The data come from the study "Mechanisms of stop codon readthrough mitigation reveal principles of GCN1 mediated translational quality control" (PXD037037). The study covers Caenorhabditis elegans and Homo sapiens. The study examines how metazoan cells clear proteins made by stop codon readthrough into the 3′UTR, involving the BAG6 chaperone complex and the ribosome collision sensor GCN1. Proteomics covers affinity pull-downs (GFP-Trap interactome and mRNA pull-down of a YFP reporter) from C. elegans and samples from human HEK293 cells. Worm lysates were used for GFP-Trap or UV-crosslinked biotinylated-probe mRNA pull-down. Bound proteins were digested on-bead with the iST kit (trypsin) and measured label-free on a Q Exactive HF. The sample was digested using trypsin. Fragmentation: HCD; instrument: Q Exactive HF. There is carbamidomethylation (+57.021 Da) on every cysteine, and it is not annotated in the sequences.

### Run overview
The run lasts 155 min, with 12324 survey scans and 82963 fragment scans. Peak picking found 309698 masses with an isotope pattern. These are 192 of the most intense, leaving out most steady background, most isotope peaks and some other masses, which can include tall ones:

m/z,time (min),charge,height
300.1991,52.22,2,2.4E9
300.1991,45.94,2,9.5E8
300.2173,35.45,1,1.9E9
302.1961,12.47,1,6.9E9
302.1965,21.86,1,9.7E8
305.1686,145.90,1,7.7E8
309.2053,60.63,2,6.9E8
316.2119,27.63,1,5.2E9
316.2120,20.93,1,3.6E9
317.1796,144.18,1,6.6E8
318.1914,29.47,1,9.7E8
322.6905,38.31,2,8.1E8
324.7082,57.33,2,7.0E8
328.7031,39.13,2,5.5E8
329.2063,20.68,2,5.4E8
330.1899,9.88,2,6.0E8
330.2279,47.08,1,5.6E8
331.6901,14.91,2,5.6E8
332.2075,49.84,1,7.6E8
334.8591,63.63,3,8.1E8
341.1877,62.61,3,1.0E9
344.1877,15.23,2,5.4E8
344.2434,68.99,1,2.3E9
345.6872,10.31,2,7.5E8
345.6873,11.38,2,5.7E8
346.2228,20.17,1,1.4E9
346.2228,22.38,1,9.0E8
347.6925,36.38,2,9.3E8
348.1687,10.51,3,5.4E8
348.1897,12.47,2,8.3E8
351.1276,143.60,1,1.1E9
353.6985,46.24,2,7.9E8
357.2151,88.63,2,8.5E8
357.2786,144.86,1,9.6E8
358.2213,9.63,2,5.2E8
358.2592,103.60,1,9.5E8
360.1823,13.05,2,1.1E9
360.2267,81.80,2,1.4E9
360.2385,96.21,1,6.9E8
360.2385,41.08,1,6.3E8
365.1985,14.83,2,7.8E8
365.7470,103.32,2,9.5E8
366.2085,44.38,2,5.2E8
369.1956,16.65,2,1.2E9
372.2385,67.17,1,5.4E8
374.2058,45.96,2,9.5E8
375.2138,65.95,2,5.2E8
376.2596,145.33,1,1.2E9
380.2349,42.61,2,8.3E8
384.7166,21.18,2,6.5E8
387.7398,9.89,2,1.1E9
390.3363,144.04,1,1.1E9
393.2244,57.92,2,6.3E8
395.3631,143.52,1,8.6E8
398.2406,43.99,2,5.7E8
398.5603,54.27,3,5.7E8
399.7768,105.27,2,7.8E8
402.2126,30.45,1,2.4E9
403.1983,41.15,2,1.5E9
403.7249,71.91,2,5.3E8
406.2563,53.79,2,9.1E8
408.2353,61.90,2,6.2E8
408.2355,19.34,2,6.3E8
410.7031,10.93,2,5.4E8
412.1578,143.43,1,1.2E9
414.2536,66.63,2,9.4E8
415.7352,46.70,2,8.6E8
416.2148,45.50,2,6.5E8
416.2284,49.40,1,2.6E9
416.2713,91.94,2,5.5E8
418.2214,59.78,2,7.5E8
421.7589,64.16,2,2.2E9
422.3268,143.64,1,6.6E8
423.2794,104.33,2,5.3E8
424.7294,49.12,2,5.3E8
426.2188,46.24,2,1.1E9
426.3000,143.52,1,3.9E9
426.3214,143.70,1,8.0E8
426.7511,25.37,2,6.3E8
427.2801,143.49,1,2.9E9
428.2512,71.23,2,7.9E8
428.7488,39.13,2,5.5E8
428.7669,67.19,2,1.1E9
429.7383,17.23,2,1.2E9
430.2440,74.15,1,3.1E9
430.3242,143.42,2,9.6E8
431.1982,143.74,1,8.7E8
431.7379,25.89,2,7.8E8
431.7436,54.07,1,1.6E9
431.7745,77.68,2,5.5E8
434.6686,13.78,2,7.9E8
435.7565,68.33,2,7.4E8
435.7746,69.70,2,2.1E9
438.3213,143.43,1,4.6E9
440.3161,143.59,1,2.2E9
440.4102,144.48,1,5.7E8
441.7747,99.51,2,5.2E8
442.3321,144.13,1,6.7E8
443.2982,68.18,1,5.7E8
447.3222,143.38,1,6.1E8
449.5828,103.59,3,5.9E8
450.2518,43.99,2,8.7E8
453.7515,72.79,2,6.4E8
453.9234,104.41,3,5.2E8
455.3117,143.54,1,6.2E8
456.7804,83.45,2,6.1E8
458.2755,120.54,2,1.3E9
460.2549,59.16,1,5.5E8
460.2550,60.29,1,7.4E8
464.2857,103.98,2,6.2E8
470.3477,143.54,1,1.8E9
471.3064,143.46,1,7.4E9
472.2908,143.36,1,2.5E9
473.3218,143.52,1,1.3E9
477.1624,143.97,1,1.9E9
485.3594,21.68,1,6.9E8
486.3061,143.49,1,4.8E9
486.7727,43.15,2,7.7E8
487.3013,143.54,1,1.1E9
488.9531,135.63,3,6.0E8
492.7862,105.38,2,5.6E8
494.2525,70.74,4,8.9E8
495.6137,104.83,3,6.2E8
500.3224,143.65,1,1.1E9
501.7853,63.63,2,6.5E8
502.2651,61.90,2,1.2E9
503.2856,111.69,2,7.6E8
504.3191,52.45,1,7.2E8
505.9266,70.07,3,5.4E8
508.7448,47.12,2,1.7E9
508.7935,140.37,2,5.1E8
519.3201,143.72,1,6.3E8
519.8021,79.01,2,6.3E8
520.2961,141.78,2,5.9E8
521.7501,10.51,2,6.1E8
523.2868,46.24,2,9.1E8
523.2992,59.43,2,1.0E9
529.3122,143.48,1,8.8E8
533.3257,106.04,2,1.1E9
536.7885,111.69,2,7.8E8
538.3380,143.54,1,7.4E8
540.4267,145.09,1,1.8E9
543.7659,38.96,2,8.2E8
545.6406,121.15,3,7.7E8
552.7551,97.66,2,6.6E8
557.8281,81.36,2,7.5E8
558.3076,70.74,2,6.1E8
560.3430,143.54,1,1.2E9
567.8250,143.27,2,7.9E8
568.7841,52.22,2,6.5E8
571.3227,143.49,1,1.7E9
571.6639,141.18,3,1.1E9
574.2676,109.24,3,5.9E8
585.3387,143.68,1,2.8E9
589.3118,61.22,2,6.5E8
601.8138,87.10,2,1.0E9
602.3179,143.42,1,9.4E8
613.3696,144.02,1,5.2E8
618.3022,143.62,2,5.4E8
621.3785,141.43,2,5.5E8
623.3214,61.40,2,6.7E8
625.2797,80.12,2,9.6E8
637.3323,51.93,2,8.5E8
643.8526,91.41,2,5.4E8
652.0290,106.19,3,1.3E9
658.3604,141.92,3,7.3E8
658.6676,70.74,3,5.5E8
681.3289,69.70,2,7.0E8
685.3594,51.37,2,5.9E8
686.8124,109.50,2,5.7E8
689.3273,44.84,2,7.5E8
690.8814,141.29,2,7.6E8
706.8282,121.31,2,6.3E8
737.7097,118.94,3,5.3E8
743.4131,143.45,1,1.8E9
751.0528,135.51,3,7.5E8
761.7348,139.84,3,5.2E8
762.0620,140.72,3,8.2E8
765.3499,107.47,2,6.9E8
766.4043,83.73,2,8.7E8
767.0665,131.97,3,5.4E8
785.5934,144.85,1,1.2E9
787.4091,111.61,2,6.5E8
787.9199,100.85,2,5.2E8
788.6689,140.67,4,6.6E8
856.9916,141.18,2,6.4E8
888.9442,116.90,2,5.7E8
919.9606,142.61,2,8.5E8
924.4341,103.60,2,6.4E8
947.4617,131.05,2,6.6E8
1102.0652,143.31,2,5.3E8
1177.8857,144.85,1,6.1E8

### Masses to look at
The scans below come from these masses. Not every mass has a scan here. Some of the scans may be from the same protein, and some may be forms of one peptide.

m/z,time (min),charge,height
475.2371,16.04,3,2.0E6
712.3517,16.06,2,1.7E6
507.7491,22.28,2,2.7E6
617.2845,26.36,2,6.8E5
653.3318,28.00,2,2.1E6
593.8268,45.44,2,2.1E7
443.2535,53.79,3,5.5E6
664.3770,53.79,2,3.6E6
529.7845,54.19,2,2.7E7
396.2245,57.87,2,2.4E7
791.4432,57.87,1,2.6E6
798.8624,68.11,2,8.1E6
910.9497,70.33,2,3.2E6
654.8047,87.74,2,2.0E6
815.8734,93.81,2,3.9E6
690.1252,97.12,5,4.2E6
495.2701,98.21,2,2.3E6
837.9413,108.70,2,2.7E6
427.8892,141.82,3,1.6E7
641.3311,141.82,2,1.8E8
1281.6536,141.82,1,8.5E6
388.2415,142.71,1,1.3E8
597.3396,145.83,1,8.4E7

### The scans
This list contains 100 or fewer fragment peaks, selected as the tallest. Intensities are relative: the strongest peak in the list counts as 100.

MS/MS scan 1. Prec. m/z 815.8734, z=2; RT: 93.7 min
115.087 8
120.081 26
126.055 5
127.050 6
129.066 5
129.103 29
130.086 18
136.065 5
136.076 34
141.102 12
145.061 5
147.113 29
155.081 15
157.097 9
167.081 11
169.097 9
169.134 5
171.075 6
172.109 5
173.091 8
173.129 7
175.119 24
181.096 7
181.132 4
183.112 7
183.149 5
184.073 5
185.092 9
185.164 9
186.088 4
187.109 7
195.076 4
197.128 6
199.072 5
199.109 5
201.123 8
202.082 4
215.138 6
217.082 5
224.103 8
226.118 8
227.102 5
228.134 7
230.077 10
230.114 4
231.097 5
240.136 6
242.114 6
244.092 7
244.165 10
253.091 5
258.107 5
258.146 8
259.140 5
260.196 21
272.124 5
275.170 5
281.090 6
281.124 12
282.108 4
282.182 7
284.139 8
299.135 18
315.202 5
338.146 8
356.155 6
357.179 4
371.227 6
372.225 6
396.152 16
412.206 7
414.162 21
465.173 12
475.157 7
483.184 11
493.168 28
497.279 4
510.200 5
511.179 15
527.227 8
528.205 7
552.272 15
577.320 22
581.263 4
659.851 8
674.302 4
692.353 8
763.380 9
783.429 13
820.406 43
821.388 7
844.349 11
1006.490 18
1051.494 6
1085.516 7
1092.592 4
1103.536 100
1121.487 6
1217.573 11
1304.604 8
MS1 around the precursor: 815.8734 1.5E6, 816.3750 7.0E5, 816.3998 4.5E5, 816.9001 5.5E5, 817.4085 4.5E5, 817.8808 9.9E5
Peak assignments: 129.103: y1-H2O | 130.086: y1-NH3 | 145.061: a2 | 147.113: y1 | 202.082: a3 | 224.103: int GPS-H2O | 230.077: b3 | 242.114: int GPS | 244.092: int GAD | 260.196: y2 | 281.124: int PSN-H2O | 299.135: int PSN | 356.155: int GPSN | 371.227: y3-H2O | 396.152: b5-H2O | 414.162: b5 | 510.200: b6-H2O | 511.179: b6-NH3 | 527.227: int PWGAD | 528.205: b6 | 552.272: y10 2+ | 577.320: y5 | 692.353: y6 | 763.380: y7 | 820.406: y8 | 1006.490: y9 | 1085.516: y10-H2O | 1103.536: y10 | 1217.573: y11 | 1304.604: y12
Proposed peptide: N(+0.98)GGPSNPWGADSTEIK (0.98)

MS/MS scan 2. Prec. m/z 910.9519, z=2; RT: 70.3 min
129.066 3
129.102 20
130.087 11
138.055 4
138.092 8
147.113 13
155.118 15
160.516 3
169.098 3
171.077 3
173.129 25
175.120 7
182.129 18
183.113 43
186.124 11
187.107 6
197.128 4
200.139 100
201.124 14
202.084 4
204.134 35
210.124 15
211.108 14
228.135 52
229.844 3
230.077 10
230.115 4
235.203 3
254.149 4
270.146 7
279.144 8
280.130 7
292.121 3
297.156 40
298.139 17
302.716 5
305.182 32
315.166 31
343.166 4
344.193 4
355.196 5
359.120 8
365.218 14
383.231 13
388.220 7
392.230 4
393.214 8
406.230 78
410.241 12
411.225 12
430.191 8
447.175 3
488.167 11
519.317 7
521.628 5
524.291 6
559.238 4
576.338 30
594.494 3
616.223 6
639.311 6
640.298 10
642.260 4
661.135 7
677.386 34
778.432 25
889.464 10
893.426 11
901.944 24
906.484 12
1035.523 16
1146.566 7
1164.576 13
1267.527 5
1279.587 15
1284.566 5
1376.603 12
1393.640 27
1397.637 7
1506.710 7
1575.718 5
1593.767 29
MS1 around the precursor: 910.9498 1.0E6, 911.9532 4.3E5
Peak assignments: 129.102: y1-H2O | 130.087: y1-NH3 | 147.113: y1 | 173.129: int SI-CO | 183.113: int SI-H2O | 186.124: y2-H2O | 187.107: y2-NH3 | 200.139: a2 | 201.124: int SI | 202.084: int ND-CO | 204.134: y2 | 210.124: b2-H2O | 211.108: b2-NH3 | 228.135: b2 | 230.077: int ND | 230.115: int QT | 297.156: b3-H2O | 298.139: b3-NH3 | 305.182: y3 | 315.166: b3 | 359.120: int NDE | 388.220: y4-H2O | 406.230: y4 | 410.241: b4-H2O | 411.225: b4-NH3 | 430.191: int SIND | 488.167: int NDEE | 519.317: y5 | 524.291: b5-H2O | 576.338: y6 | 639.311: b6-H2O | 640.298: y12 2+ | 677.386: y7 | 778.432: y8 | 889.464: y9-NH3 | 901.944: p-H2O 2+ | 906.484: y9 | 1035.523: y10 | 1146.566: y11-H2O | 1164.576: y11 | 1279.587: y12 | 1284.566: b12-H2O | 1376.603: y13-NH3 | 1393.640: y13 | 1397.637: b13-H2O | 1506.710: y14 | 1593.767: y15
Proposed peptide: QVSINDEEQTTGITTGK (0.99)

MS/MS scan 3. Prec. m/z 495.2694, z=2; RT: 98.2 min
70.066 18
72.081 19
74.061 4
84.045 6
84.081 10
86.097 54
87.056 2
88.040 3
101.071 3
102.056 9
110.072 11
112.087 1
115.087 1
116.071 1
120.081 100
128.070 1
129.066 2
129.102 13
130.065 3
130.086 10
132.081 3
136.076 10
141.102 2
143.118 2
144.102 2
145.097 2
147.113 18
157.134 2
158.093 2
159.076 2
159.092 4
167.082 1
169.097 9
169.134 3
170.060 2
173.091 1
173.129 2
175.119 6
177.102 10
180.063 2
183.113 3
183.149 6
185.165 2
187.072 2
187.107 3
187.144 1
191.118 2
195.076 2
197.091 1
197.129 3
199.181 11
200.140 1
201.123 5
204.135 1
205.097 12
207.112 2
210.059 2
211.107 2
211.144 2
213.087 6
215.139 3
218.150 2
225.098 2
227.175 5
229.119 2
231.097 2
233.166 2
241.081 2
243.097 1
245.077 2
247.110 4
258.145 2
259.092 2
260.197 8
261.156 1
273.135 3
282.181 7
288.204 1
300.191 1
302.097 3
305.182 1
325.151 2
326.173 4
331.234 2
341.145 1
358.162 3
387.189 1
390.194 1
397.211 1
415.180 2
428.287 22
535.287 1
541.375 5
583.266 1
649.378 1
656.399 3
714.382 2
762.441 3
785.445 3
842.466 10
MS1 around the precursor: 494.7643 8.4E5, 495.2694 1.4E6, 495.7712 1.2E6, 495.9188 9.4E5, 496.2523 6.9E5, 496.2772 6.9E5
Peak assignments: 70.066: Imm-P | 84.045: Imm-E-H2O | 84.081: Imm-K-NH3 | 86.097: Imm-L/I | 88.040: Imm-D | 102.056: Imm-E | 120.081: Imm-F | 129.102: y1-H2O | 130.086: y1-NH3 | 141.102: int PA-CO | 147.113: y1 | 159.076: int GE-CO | 169.097: int PA | 177.102: a2 | 183.149: int LP-CO | 187.072: int GE | 201.123: int DL-CO | 205.097: b2 | 211.144: int LP | 229.119: int DL | 245.077: int ED | 260.197: y2 | 282.181: int LPA | 302.097: int GED | 326.173: int DLP | 331.234: y3 | 358.162: int EDL | 397.211: int DLPA | 415.180: int GEDL | 428.287: y4 | 541.375: y5 | 656.399: y6 | 785.445: y7 | 842.466: y8
Proposed peptide: FGEDLPALK (0.99)

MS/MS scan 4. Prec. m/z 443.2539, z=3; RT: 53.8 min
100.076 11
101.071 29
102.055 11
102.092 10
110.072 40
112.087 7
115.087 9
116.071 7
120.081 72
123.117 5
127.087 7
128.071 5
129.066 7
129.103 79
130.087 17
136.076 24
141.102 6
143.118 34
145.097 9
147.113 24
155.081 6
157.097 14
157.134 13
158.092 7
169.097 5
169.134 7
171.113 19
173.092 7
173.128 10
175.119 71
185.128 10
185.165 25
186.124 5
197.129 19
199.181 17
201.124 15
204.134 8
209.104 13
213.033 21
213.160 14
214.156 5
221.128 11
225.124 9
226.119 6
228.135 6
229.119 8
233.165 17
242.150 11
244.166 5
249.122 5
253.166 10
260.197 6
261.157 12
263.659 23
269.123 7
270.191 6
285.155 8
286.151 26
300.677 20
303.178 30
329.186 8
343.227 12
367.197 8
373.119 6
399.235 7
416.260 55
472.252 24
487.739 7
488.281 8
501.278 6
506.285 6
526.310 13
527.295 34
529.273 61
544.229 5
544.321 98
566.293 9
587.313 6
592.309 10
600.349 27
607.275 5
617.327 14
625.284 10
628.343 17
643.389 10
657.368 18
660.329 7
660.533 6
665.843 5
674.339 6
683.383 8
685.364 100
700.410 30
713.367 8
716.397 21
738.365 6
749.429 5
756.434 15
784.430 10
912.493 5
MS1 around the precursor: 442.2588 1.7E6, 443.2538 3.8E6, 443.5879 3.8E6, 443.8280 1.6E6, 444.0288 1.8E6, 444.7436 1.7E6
Peak assignments: 101.071: Imm-Q | 112.087: Imm-R-NH3 | 127.087: b2-NH3 2+ | 158.092: y1-NH3 | 175.119: y1 | 253.166: b2-NH3 | 270.191: b2 | 285.155: int GVQ | 286.151: y2-NH3 | 303.178: y2 | 399.235: y3-NH3 | 416.260: y3 | 472.252: b4 | 501.278: a5 | 526.310: y4-H2O | 527.295: y4-NH3 | 529.273: b5 | 544.321: y4 | 600.349: a6 | 628.343: b6 | 643.389: y5 | 657.368: a7 | 683.383: y6-NH3 | 685.364: b7 | 700.410: y6 | 756.434: a8 | 784.430: b8 | 912.493: b9
Proposed peptide: LRSDGVGVQLQR (0.99)

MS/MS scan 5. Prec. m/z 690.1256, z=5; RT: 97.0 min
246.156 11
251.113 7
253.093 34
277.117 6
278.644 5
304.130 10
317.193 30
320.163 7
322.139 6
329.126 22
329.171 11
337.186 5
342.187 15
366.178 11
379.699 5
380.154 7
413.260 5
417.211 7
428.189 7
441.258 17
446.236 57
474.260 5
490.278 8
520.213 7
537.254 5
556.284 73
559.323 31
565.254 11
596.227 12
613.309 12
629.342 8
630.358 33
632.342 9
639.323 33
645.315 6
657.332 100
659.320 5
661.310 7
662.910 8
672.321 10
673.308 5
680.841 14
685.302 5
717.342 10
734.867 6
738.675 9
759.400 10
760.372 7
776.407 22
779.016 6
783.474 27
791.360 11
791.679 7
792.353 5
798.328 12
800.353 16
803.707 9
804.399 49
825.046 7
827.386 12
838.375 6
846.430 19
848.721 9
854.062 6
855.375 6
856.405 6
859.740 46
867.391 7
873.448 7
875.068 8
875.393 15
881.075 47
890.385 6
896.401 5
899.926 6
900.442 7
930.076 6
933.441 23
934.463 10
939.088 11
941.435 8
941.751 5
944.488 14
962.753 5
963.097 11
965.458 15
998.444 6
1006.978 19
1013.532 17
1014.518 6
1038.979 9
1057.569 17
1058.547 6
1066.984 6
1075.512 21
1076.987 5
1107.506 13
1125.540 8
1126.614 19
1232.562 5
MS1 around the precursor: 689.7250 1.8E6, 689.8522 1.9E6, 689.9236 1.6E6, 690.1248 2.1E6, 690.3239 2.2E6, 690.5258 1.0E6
Peak assignments: 246.156: y2 | 278.644: b5 2+ | 317.193: y3 | 320.163: b6-H2O 2+ | 329.126: int PAC | 329.171: b6 2+ | 342.187: b3 | 413.260: a4 | 417.211: int TFPA | 441.258: b4 | 446.236: y4 | 556.284: b5 | 559.323: y5 | 565.254: int PACVH | 629.342: a6 | 630.358: y6 | 639.323: b6-H2O | 657.332: b6 | 734.867: y13 2+ | 738.675: y19 3+ | 759.400: y7 | 776.407: a7 | 800.353: b20 3+ | 804.399: b7 | 825.046: y21 3+ | 846.430: y8 | 848.721: y22 3+ | 867.391: b15 2+ | 881.075: y23 3+ | 899.926: y16 2+ | 930.076: y24 3+ | 939.088: b24 3+ | 962.753: b25 3+ | 965.458: y17 2+ | 1006.978: y18-CH4SO 2+ | 1038.979: y18 2+ | 1066.984: b18 2+ | 1075.512: y19-CH4SO 2+ | 1107.506: y19 2+
Proposed peptide: RANVDTFPACVHM(+15.99)MSNEREHLSSEALEAAR isolated at M+2 (0.90); or RANVDTFPACVHMM(+15.99)SNEREHLSSEALEAAR isolated at M+2 (0.10)
The site of the modification is ambiguous.

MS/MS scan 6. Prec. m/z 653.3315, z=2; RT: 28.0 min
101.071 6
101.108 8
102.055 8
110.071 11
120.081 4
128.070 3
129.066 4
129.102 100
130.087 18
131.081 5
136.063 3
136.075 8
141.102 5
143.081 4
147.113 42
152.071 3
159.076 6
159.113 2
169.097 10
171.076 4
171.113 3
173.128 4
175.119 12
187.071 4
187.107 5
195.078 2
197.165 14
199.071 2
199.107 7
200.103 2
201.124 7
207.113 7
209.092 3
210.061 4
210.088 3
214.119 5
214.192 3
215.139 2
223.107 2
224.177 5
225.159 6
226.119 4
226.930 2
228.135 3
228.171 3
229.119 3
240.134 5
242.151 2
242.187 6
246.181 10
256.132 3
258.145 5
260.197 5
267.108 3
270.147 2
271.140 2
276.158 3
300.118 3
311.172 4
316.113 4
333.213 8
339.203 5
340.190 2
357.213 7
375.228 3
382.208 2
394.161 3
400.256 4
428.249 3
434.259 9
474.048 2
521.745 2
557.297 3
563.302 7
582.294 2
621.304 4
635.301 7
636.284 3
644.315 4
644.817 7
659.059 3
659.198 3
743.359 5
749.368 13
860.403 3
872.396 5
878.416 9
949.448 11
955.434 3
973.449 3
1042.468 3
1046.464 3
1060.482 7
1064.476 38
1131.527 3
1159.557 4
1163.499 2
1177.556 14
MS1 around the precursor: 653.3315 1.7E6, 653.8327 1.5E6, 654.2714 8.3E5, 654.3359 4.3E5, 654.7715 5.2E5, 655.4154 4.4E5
Peak assignments: 101.108: a1 | 102.055: Imm-E | 129.102: y1-H2O | 130.087: y1-NH3 | 147.113: y1 | 159.076: int DA-CO | 159.113: int SV-CO | 169.097: int SV-H2O | 187.071: int DA | 187.107: int SV | 201.124: int LD-CO | 214.192: a2 | 224.177: b2-H2O | 225.159: b2-NH3 | 228.171: y2-H2O | 229.119: int LD | 242.187: b2 | 246.181: y2 | 316.113: int DAE | 333.213: y3 | 339.203: b3-H2O | 340.190: b3-NH3 | 357.213: b3 | 400.256: a4 | 428.249: b4 | 434.259: y4 | 521.745: b10-H2O 2+ | 557.297: b5 | 563.302: y5 | 644.817: p-NH3 2+ | 743.359: b7 | 749.368: y7 | 860.403: y8-H2O | 872.396: b8 | 878.416: y8 | 949.448: y9 | 955.434: b9-H2O | 973.449: b9 | 1042.468: b10-H2O | 1046.464: y10-H2O | 1060.482: b10 | 1064.476: y10 | 1159.557: b11 | 1177.556: y11
Proposed peptide: KLDAEGEETSVK (0.99)

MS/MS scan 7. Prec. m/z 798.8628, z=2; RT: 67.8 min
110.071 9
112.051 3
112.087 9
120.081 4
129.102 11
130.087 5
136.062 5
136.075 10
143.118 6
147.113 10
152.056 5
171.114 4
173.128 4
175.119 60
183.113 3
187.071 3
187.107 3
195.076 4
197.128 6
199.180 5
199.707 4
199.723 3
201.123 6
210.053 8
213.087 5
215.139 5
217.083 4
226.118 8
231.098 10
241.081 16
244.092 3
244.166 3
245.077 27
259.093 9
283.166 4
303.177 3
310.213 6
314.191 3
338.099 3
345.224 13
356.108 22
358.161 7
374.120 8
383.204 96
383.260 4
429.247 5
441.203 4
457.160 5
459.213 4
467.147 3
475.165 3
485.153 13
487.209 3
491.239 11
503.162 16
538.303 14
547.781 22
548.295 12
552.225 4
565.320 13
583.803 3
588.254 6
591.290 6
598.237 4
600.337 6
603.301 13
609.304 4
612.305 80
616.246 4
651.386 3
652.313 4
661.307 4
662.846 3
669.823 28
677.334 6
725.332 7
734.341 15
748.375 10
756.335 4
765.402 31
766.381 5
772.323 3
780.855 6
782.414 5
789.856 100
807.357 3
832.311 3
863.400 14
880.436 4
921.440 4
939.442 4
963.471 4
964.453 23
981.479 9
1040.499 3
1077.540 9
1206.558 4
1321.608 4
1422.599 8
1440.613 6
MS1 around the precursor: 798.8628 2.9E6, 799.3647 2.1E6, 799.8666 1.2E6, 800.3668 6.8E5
Peak assignments: 112.087: Imm-R-NH3 | 120.081: Imm-F | 175.119: y1 | 187.071: int DA | 197.128: int LT-H2O | 215.139: int LT | 217.083: int TD | 231.098: a2 | 241.081: b2-H2O | 245.077: int ED | 259.093: b2 | 314.191: y2-NH3 | 356.108: b3-H2O | 358.161: int DEL | 374.120: b3 | 383.204: y6 2+ | 475.165: a4 | 485.153: b4-H2O | 491.239: y8 2+ | 503.162: b4 | 547.781: y9 2+ | 548.295: y4-NH3 | 565.320: y4 | 588.254: a5 | 598.237: b5-H2O | 603.301: y10-H2O 2+ | 612.305: y10 2+ | 616.246: b5 | 661.307: y11-NH3 2+ | 669.823: y11 2+ | 677.334: y5-NH3 | 725.332: y12-H2O 2+ | 734.341: y12 2+ | 748.375: y6-NH3 | 765.402: y6 | 789.856: p-H2O 2+ | 832.311: b7 | 863.400: y7-NH3 | 880.436: y7 | 963.471: y8-H2O | 964.453: y8-NH3 | 981.479: y8 | 1077.540: y9-NH3 | 1321.608: y11-NH3 | 1422.599: b12
Proposed peptide: EEDELTDAESFRR (0.99)

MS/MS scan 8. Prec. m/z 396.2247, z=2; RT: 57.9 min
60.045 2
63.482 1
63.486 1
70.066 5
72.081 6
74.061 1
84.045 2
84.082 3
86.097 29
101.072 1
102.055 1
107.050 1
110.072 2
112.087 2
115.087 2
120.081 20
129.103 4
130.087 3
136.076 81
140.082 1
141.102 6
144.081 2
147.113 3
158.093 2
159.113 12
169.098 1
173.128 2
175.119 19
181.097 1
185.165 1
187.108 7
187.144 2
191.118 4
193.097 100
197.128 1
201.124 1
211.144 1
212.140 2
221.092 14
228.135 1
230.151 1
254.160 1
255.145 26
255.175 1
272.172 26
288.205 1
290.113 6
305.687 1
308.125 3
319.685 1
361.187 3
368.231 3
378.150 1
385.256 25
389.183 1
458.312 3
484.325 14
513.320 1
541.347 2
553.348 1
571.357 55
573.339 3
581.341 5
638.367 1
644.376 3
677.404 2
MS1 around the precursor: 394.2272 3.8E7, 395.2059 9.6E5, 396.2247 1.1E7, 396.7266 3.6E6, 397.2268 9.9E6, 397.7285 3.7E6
Peak assignments: 60.045: Imm-S | 70.066: Imm-P | 72.081: Imm-V | 86.097: Imm-L/I | 112.087: Imm-R-NH3 | 136.076: Imm-Y | 158.093: y1-NH3 | 159.113: int SV-CO | 169.098: int SV-H2O | 175.119: y1 | 187.108: int SV | 193.097: a2 | 211.144: int IP | 221.092: b2 | 254.160: y2-H2O | 255.145: y2-NH3 | 272.172: y2 | 290.113: b3-H2O | 308.125: b3 | 368.231: y3-NH3 | 385.256: y3 | 389.183: b4-H2O | 484.325: y4 | 553.348: y5-H2O | 571.357: y5
Proposed peptide: GYSVIPR (0.95)

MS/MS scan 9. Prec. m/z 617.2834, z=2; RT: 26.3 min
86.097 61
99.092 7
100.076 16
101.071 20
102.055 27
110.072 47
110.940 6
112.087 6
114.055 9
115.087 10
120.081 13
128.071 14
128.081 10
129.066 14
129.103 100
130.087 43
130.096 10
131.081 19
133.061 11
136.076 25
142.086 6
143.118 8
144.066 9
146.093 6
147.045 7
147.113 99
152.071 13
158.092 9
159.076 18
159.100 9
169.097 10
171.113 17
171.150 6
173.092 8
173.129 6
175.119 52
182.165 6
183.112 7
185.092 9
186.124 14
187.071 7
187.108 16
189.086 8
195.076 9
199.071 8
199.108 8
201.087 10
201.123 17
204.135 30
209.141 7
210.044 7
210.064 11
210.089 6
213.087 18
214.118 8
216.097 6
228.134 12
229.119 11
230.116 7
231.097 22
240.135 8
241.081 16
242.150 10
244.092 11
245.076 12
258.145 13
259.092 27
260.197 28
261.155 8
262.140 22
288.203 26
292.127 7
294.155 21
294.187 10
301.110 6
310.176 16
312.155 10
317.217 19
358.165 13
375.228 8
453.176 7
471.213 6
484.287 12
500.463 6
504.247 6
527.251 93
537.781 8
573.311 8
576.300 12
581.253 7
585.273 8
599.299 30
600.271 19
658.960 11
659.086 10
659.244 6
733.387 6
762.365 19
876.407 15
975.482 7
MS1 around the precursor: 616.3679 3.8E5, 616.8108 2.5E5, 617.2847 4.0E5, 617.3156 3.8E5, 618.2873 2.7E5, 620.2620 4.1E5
Peak assignments: 86.097: Imm-L/I | 102.055: a1 | 129.103: y1-H2O | 130.087: y1-NH3 | 147.113: y1 | 231.097: a2 | 241.081: b2-H2O | 259.092: b2 | 262.140: y2 | 358.165: b3 | 375.228: y3 | 576.300: y5 | 762.365: y7 | 876.407: y8 | 975.482: y9
Proposed peptide: EEVNGESNIDK (0.99)

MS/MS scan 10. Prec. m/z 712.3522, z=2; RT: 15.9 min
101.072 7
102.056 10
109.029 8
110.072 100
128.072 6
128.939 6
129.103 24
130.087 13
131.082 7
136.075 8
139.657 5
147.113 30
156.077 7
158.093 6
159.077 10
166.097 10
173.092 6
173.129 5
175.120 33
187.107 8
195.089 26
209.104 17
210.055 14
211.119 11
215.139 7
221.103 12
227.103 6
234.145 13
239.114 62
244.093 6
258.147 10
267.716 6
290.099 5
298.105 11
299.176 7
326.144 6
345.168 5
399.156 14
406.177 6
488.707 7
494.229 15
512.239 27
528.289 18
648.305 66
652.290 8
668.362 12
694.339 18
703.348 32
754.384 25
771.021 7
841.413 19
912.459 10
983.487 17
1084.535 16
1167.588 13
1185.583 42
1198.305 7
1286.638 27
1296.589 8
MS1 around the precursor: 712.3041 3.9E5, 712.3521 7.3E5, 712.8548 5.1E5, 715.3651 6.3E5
Peak assignments: 101.072: Imm-Q | 102.056: Imm-E | 110.072: Imm-H | 131.082: int AS-CO | 158.093: y1-NH3 | 159.077: int AS | 173.092: int TA | 175.120: y1 | 211.119: a2 | 221.103: b2-H2O | 227.103: int PE | 239.114: b2 | 494.229: b5-H2O | 512.239: b5 | 528.289: y5 | 703.348: p-H2O 2+ | 754.384: y7 | 841.413: y8 | 912.459: y9 | 983.487: y10 | 1084.535: y11 | 1167.588: y12-H2O | 1185.583: y12 | 1286.638: y13
Proposed peptide: HTTTAASPEPAGQR (0.99)

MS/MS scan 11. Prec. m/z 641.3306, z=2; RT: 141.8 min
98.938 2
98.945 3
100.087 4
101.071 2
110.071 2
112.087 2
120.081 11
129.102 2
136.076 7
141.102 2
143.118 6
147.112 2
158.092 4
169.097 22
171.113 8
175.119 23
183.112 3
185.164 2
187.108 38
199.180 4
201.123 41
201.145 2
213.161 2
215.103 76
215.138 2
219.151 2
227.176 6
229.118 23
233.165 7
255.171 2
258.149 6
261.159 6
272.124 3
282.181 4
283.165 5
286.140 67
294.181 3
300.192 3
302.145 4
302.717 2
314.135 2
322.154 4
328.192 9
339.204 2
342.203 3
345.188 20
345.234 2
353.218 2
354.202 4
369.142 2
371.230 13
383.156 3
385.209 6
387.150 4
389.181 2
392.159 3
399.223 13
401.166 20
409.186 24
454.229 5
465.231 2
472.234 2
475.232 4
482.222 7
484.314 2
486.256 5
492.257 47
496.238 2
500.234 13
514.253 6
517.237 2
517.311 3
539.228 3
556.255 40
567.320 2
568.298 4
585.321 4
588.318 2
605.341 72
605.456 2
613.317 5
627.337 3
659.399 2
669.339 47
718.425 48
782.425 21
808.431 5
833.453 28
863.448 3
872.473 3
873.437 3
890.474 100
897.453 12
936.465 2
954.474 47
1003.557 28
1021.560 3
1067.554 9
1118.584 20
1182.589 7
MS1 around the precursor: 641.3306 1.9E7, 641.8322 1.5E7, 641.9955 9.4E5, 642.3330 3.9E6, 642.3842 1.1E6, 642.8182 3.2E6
Peak assignments: 112.087: Imm-R-NH3 | 120.081: Imm-F | 158.092: y1-NH3 | 175.119: y1 | 187.108: a2 | 215.103: b2 | 286.140: int DIG | 300.192: a3 | 322.154: y2 | 342.203: int DIL | 345.188: y3-CH4SO | 385.209: b4 | 392.159: y3-NH3 | 399.223: int IGDI | 401.166: int DIGD | 409.186: y3 | 482.222: b5-H2O | 492.257: y4-CH4SO | 500.234: b5 | 539.228: y4-NH3 | 556.255: y4 | 585.321: a6 | 605.341: y5-CH4SO | 613.317: b6 | 669.339: y5 | 718.425: y6-CH4SO | 782.425: y6 | 833.453: y7-CH4SO | 890.474: y8-CH4SO | 897.453: y7 | 936.465: y8-H2O | 954.474: y8 | 1003.557: y9-CH4SO | 1067.554: y9 | 1118.584: y10-CH4SO | 1182.589: y10
Proposed peptide: VDIGDILFSM(+15.99)R (0.99)

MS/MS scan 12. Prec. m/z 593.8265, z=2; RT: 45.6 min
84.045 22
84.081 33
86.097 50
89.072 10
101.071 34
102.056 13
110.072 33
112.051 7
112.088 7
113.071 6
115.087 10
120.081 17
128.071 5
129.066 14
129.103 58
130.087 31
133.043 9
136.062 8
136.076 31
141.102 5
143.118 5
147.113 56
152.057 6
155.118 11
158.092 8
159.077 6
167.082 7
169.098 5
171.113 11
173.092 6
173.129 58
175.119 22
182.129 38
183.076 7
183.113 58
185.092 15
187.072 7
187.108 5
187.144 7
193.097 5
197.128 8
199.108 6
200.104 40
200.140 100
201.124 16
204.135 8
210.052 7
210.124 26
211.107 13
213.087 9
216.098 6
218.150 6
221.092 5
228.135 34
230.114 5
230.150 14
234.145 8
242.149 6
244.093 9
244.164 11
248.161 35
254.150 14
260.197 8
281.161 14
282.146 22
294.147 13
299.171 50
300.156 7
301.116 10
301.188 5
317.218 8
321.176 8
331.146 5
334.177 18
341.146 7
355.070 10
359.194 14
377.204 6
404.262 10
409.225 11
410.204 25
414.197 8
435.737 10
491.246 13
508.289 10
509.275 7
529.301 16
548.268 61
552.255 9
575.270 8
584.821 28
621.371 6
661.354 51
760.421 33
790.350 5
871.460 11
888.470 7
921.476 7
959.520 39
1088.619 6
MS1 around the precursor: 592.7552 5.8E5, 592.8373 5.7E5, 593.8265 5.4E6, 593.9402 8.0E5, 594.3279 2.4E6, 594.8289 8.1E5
Peak assignments: 84.045: Imm-E-H2O | 84.081: Imm-K-NH3 | 86.097: Imm-L/I | 101.071: a1 | 102.056: Imm-E | 129.103: y1-H2O | 130.087: y1-NH3 | 143.118: int VA-CO | 147.113: y1 | 171.113: int VA | 200.104: int AQ | 200.140: a2 | 210.124: b2-H2O | 211.107: b2-NH3 | 216.098: int NE-CO | 228.135: b2 | 230.150: y2-H2O | 244.093: int NE | 248.161: y2 | 281.161: b3-H2O | 282.146: b3-NH3 | 299.171: b3 | 301.116: int GNE | 359.194: y3-H2O | 377.204: y3 | 410.204: b4-NH3 | 414.197: int IGNE | 435.737: y8-H2O 2+ | 491.246: y4 | 508.289: b5-H2O | 509.275: b5-NH3 | 548.268: y5 | 584.821: p-H2O 2+ | 621.371: b6-H2O | 661.354: y6 | 760.421: y7 | 871.460: y8-NH3 | 921.476: b9-H2O | 959.520: y9
Proposed peptide: QVAQVIGNETK (0.99)

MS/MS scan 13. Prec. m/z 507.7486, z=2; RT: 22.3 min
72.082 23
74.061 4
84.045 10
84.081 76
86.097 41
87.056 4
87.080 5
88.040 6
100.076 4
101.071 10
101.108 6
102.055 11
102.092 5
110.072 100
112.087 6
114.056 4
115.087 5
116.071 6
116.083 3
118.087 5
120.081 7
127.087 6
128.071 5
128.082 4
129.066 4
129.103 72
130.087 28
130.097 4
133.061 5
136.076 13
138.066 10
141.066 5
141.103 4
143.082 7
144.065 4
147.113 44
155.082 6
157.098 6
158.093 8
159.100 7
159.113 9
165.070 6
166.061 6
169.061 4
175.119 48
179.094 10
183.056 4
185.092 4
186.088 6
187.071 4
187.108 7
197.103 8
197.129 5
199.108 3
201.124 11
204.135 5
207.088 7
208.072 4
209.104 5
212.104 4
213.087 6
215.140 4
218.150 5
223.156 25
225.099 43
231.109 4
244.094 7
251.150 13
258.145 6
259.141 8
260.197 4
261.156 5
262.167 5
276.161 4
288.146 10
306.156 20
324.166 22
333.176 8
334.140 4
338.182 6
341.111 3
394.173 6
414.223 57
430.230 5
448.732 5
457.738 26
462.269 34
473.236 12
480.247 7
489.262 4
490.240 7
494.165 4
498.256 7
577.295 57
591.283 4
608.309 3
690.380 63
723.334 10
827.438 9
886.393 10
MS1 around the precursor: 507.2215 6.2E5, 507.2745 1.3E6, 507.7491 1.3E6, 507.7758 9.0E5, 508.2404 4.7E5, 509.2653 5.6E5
Peak assignments: 84.045: Imm-E-H2O | 84.081: Imm-K-NH3 | 88.040: Imm-D | 101.071: Imm-Q | 101.108: a1 | 102.055: Imm-E | 120.081: Imm-F | 129.103: y1-H2O | 130.087: y1-NH3 | 136.076: Imm-Y | 147.113: y1 | 258.145: y2-H2O | 276.161: y2 | 333.176: y3 | 480.247: y4 | 591.283: y5-NH3 | 608.309: y5 | 723.334: y6 | 886.393: y7
Proposed peptide: KYDQFGEK (0.90)

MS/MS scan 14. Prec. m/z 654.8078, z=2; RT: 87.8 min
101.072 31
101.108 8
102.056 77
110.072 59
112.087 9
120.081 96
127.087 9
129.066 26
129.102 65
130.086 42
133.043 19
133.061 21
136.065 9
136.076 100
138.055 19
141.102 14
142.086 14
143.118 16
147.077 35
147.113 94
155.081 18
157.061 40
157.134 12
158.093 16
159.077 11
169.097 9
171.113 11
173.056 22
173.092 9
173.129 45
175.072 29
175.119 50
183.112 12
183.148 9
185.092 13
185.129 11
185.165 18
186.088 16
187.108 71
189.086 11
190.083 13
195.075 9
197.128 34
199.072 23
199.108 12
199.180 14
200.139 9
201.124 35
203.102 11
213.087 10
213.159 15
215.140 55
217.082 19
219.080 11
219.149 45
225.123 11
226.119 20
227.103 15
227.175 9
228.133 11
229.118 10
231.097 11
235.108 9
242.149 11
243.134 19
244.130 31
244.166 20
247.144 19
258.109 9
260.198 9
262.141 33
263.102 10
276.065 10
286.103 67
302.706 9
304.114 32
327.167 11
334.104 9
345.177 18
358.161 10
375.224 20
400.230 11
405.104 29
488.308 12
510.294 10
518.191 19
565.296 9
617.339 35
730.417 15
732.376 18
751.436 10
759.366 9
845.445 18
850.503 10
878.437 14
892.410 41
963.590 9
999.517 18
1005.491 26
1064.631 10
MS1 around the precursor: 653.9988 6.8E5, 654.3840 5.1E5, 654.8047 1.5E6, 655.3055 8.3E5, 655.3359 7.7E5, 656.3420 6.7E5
Peak assignments: 101.108: Imm-K | 102.056: Imm-E | 129.102: y1-H2O | 130.086: y1-NH3 | 133.043: Imm-C(cam) | 147.077: a2 | 147.113: y1 | 157.061: b2-H2O | 175.072: b2 | 244.130: y2-H2O | 262.141: y2 | 286.103: b3-H2O | 304.114: b3 | 358.161: int DEL | 375.224: y3 | 405.104: int CDE | 488.308: y4 | 518.191: int EICD | 732.376: y6 | 892.410: y7 | 1005.491: y8
Proposed peptide: SSEICDELLDK (0.99)

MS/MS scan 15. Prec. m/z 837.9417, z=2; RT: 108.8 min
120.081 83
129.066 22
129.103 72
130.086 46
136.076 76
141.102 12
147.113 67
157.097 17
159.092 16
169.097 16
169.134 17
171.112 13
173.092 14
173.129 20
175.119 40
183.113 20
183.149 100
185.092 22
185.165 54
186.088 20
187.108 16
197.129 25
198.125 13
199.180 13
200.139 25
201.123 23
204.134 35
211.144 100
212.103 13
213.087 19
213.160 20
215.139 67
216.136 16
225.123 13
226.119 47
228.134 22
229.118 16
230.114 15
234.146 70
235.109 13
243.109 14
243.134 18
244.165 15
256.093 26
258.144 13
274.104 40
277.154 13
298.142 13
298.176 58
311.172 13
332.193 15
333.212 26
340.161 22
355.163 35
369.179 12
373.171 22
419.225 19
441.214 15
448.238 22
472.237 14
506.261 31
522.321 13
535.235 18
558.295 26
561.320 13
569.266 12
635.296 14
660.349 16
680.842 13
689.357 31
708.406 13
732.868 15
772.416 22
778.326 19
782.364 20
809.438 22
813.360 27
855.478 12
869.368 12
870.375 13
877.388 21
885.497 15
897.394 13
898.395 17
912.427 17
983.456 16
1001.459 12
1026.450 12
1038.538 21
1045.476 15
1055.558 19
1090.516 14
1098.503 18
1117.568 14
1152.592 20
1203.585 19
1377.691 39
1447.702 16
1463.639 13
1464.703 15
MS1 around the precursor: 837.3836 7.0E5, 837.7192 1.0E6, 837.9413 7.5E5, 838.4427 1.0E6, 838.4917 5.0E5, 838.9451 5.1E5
Peak assignments: 120.081: Imm-F | 129.103: y1-H2O | 130.086: y1-NH3 | 147.113: y1 | 183.149: a2 | 211.144: b2 | 216.136: y2-H2O | 234.146: y2 | 298.176: b3 | 333.212: y3 | 340.161: int PQN | 448.238: y4 | 506.261: b5-NH3 | 561.320: y5 | 569.266: int PQNTQ | 680.842: y12-NH3 2+ | 689.357: y12 2+ | 708.406: y6 | 732.868: y13 2+ | 809.438: y7 | 1038.538: y9 | 1152.592: y10 | 1377.691: y12 | 1447.702: y13-NH3
Proposed peptide: PLSPQNTQTFLDVSK (0.99)

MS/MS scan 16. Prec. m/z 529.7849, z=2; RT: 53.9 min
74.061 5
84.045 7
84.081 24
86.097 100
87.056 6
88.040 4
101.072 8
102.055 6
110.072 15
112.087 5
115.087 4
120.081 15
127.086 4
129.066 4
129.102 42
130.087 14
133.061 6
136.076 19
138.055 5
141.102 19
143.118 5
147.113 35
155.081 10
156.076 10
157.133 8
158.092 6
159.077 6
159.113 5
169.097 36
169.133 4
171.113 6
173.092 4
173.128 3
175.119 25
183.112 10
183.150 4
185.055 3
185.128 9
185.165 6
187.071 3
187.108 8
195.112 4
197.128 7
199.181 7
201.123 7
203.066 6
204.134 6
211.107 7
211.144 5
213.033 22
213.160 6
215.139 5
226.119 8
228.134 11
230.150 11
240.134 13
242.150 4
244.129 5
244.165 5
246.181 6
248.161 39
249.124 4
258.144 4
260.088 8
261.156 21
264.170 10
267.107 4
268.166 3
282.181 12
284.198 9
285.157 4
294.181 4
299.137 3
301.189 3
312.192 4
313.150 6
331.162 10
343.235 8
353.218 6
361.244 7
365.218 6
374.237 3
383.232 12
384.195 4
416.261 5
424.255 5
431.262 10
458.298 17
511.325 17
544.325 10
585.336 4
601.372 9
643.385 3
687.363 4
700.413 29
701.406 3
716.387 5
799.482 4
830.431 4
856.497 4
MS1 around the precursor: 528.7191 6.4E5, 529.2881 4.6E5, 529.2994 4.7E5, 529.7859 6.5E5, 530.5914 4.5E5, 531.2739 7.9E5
Compared with scan 4, the neutral mass is about 269.18 Da lighter. Shared peaks include that scan's y1, y3, y4, y5 and y6. Shifted by that mass: scan 4's b4 to 203.066 (b2 here), b5 to 260.088 (b3 here).
Peak assignments: 84.045: Imm-Q-NH3 | 86.097: Imm-L/I | 88.040: Imm-D | 101.072: Imm-Q | 112.087: Imm-R-NH3 | 158.092: y1-NH3 | 175.119: y1 | 185.055: b2-H2O | 203.066: b2 | 260.088: b3 | 285.157: int GVQ | 416.261: y3 | 544.325: y4 | 643.385: y5 | 700.413: y6 | 799.482: y7 | 856.497: y8
Proposed peptide: SDGVGVQLQR (0.99)

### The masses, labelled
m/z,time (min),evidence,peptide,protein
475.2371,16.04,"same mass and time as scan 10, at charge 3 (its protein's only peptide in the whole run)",HTTTAASPEPAGQR,mca-3 (rests on one peptide)
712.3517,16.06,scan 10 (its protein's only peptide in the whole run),HTTTAASPEPAGQR,mca-3 (rests on one peptide)
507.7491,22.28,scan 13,KYDQFGEK,dnj-27
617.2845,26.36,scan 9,EEVNGESNIDK,eif-2d
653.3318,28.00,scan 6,KLDAEGEETSVK,T-complex protein 11-like protein 1 (G5ECL1)
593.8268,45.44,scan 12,QVAQVIGNETK,mtch-1
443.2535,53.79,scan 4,LRSDGVGVQLQR,rpl-10L
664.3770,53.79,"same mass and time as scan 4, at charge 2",LRSDGVGVQLQR,rpl-10L
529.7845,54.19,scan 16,SDGVGVQLQR,rpl-10L
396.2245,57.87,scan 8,GYSVIPR,aagr-2
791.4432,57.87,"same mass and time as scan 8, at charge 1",GYSVIPR,aagr-2
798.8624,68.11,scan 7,EEDELTDAESFRR,mtch-1
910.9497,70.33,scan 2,QVSINDEEQTTGITTGK,C26B9.1
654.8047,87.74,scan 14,SSEICDELLDK,dnj-27
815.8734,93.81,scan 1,N(+0.98)GGPSNPWGADSTEIK,aagr-2
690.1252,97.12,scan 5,RANVDTFPACVHM(+15.99)MSNEREHLSSEALEAAR isolated at M+2 (site uncertain),rpl-10L
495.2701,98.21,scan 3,FGEDLPALK,ebp-2
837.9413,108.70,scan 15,PLSPQNTQTFLDVSK,C26B9.1
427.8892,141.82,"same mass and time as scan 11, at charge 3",VDIGDILFSM(+15.99)R,rpl-10L
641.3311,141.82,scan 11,VDIGDILFSM(+15.99)R,rpl-10L
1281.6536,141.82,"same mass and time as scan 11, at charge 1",VDIGDILFSM(+15.99)R,rpl-10L
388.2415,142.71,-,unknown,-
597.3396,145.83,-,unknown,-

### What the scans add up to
- Scans 1 and 8: 2 peptides of P-type domain-containing protein (aagr-2, Q21750). These scans cover residues 77-92 and 775-781 of its 955 residues.
- Scans 2 and 15: 2 peptides of PH domain-containing protein (C26B9.1, Q18202). These scans cover residues 22-38 and 106-120 of its 404 residues.
- Scans 4, 5, 11 and 16: 4 peptides of Large ribosomal subunit protein uL16 (rpl-10L, Q09533). These scans cover residues 40-69, 129-139 and 190-201 of its 214 residues.
- Scans 7 and 12: 2 peptides of Mitochondrial carrier (mtch-1, H2KYJ5). These scans cover residues 130-142 and 171-181 of its 342 residues.
- Scans 13 and 14: 2 peptides of DnaJ homolog subfamily C member 10 (dnj-27, Q9XWE1). These scans cover residues 80-87 and 390-400 of its 788 residues.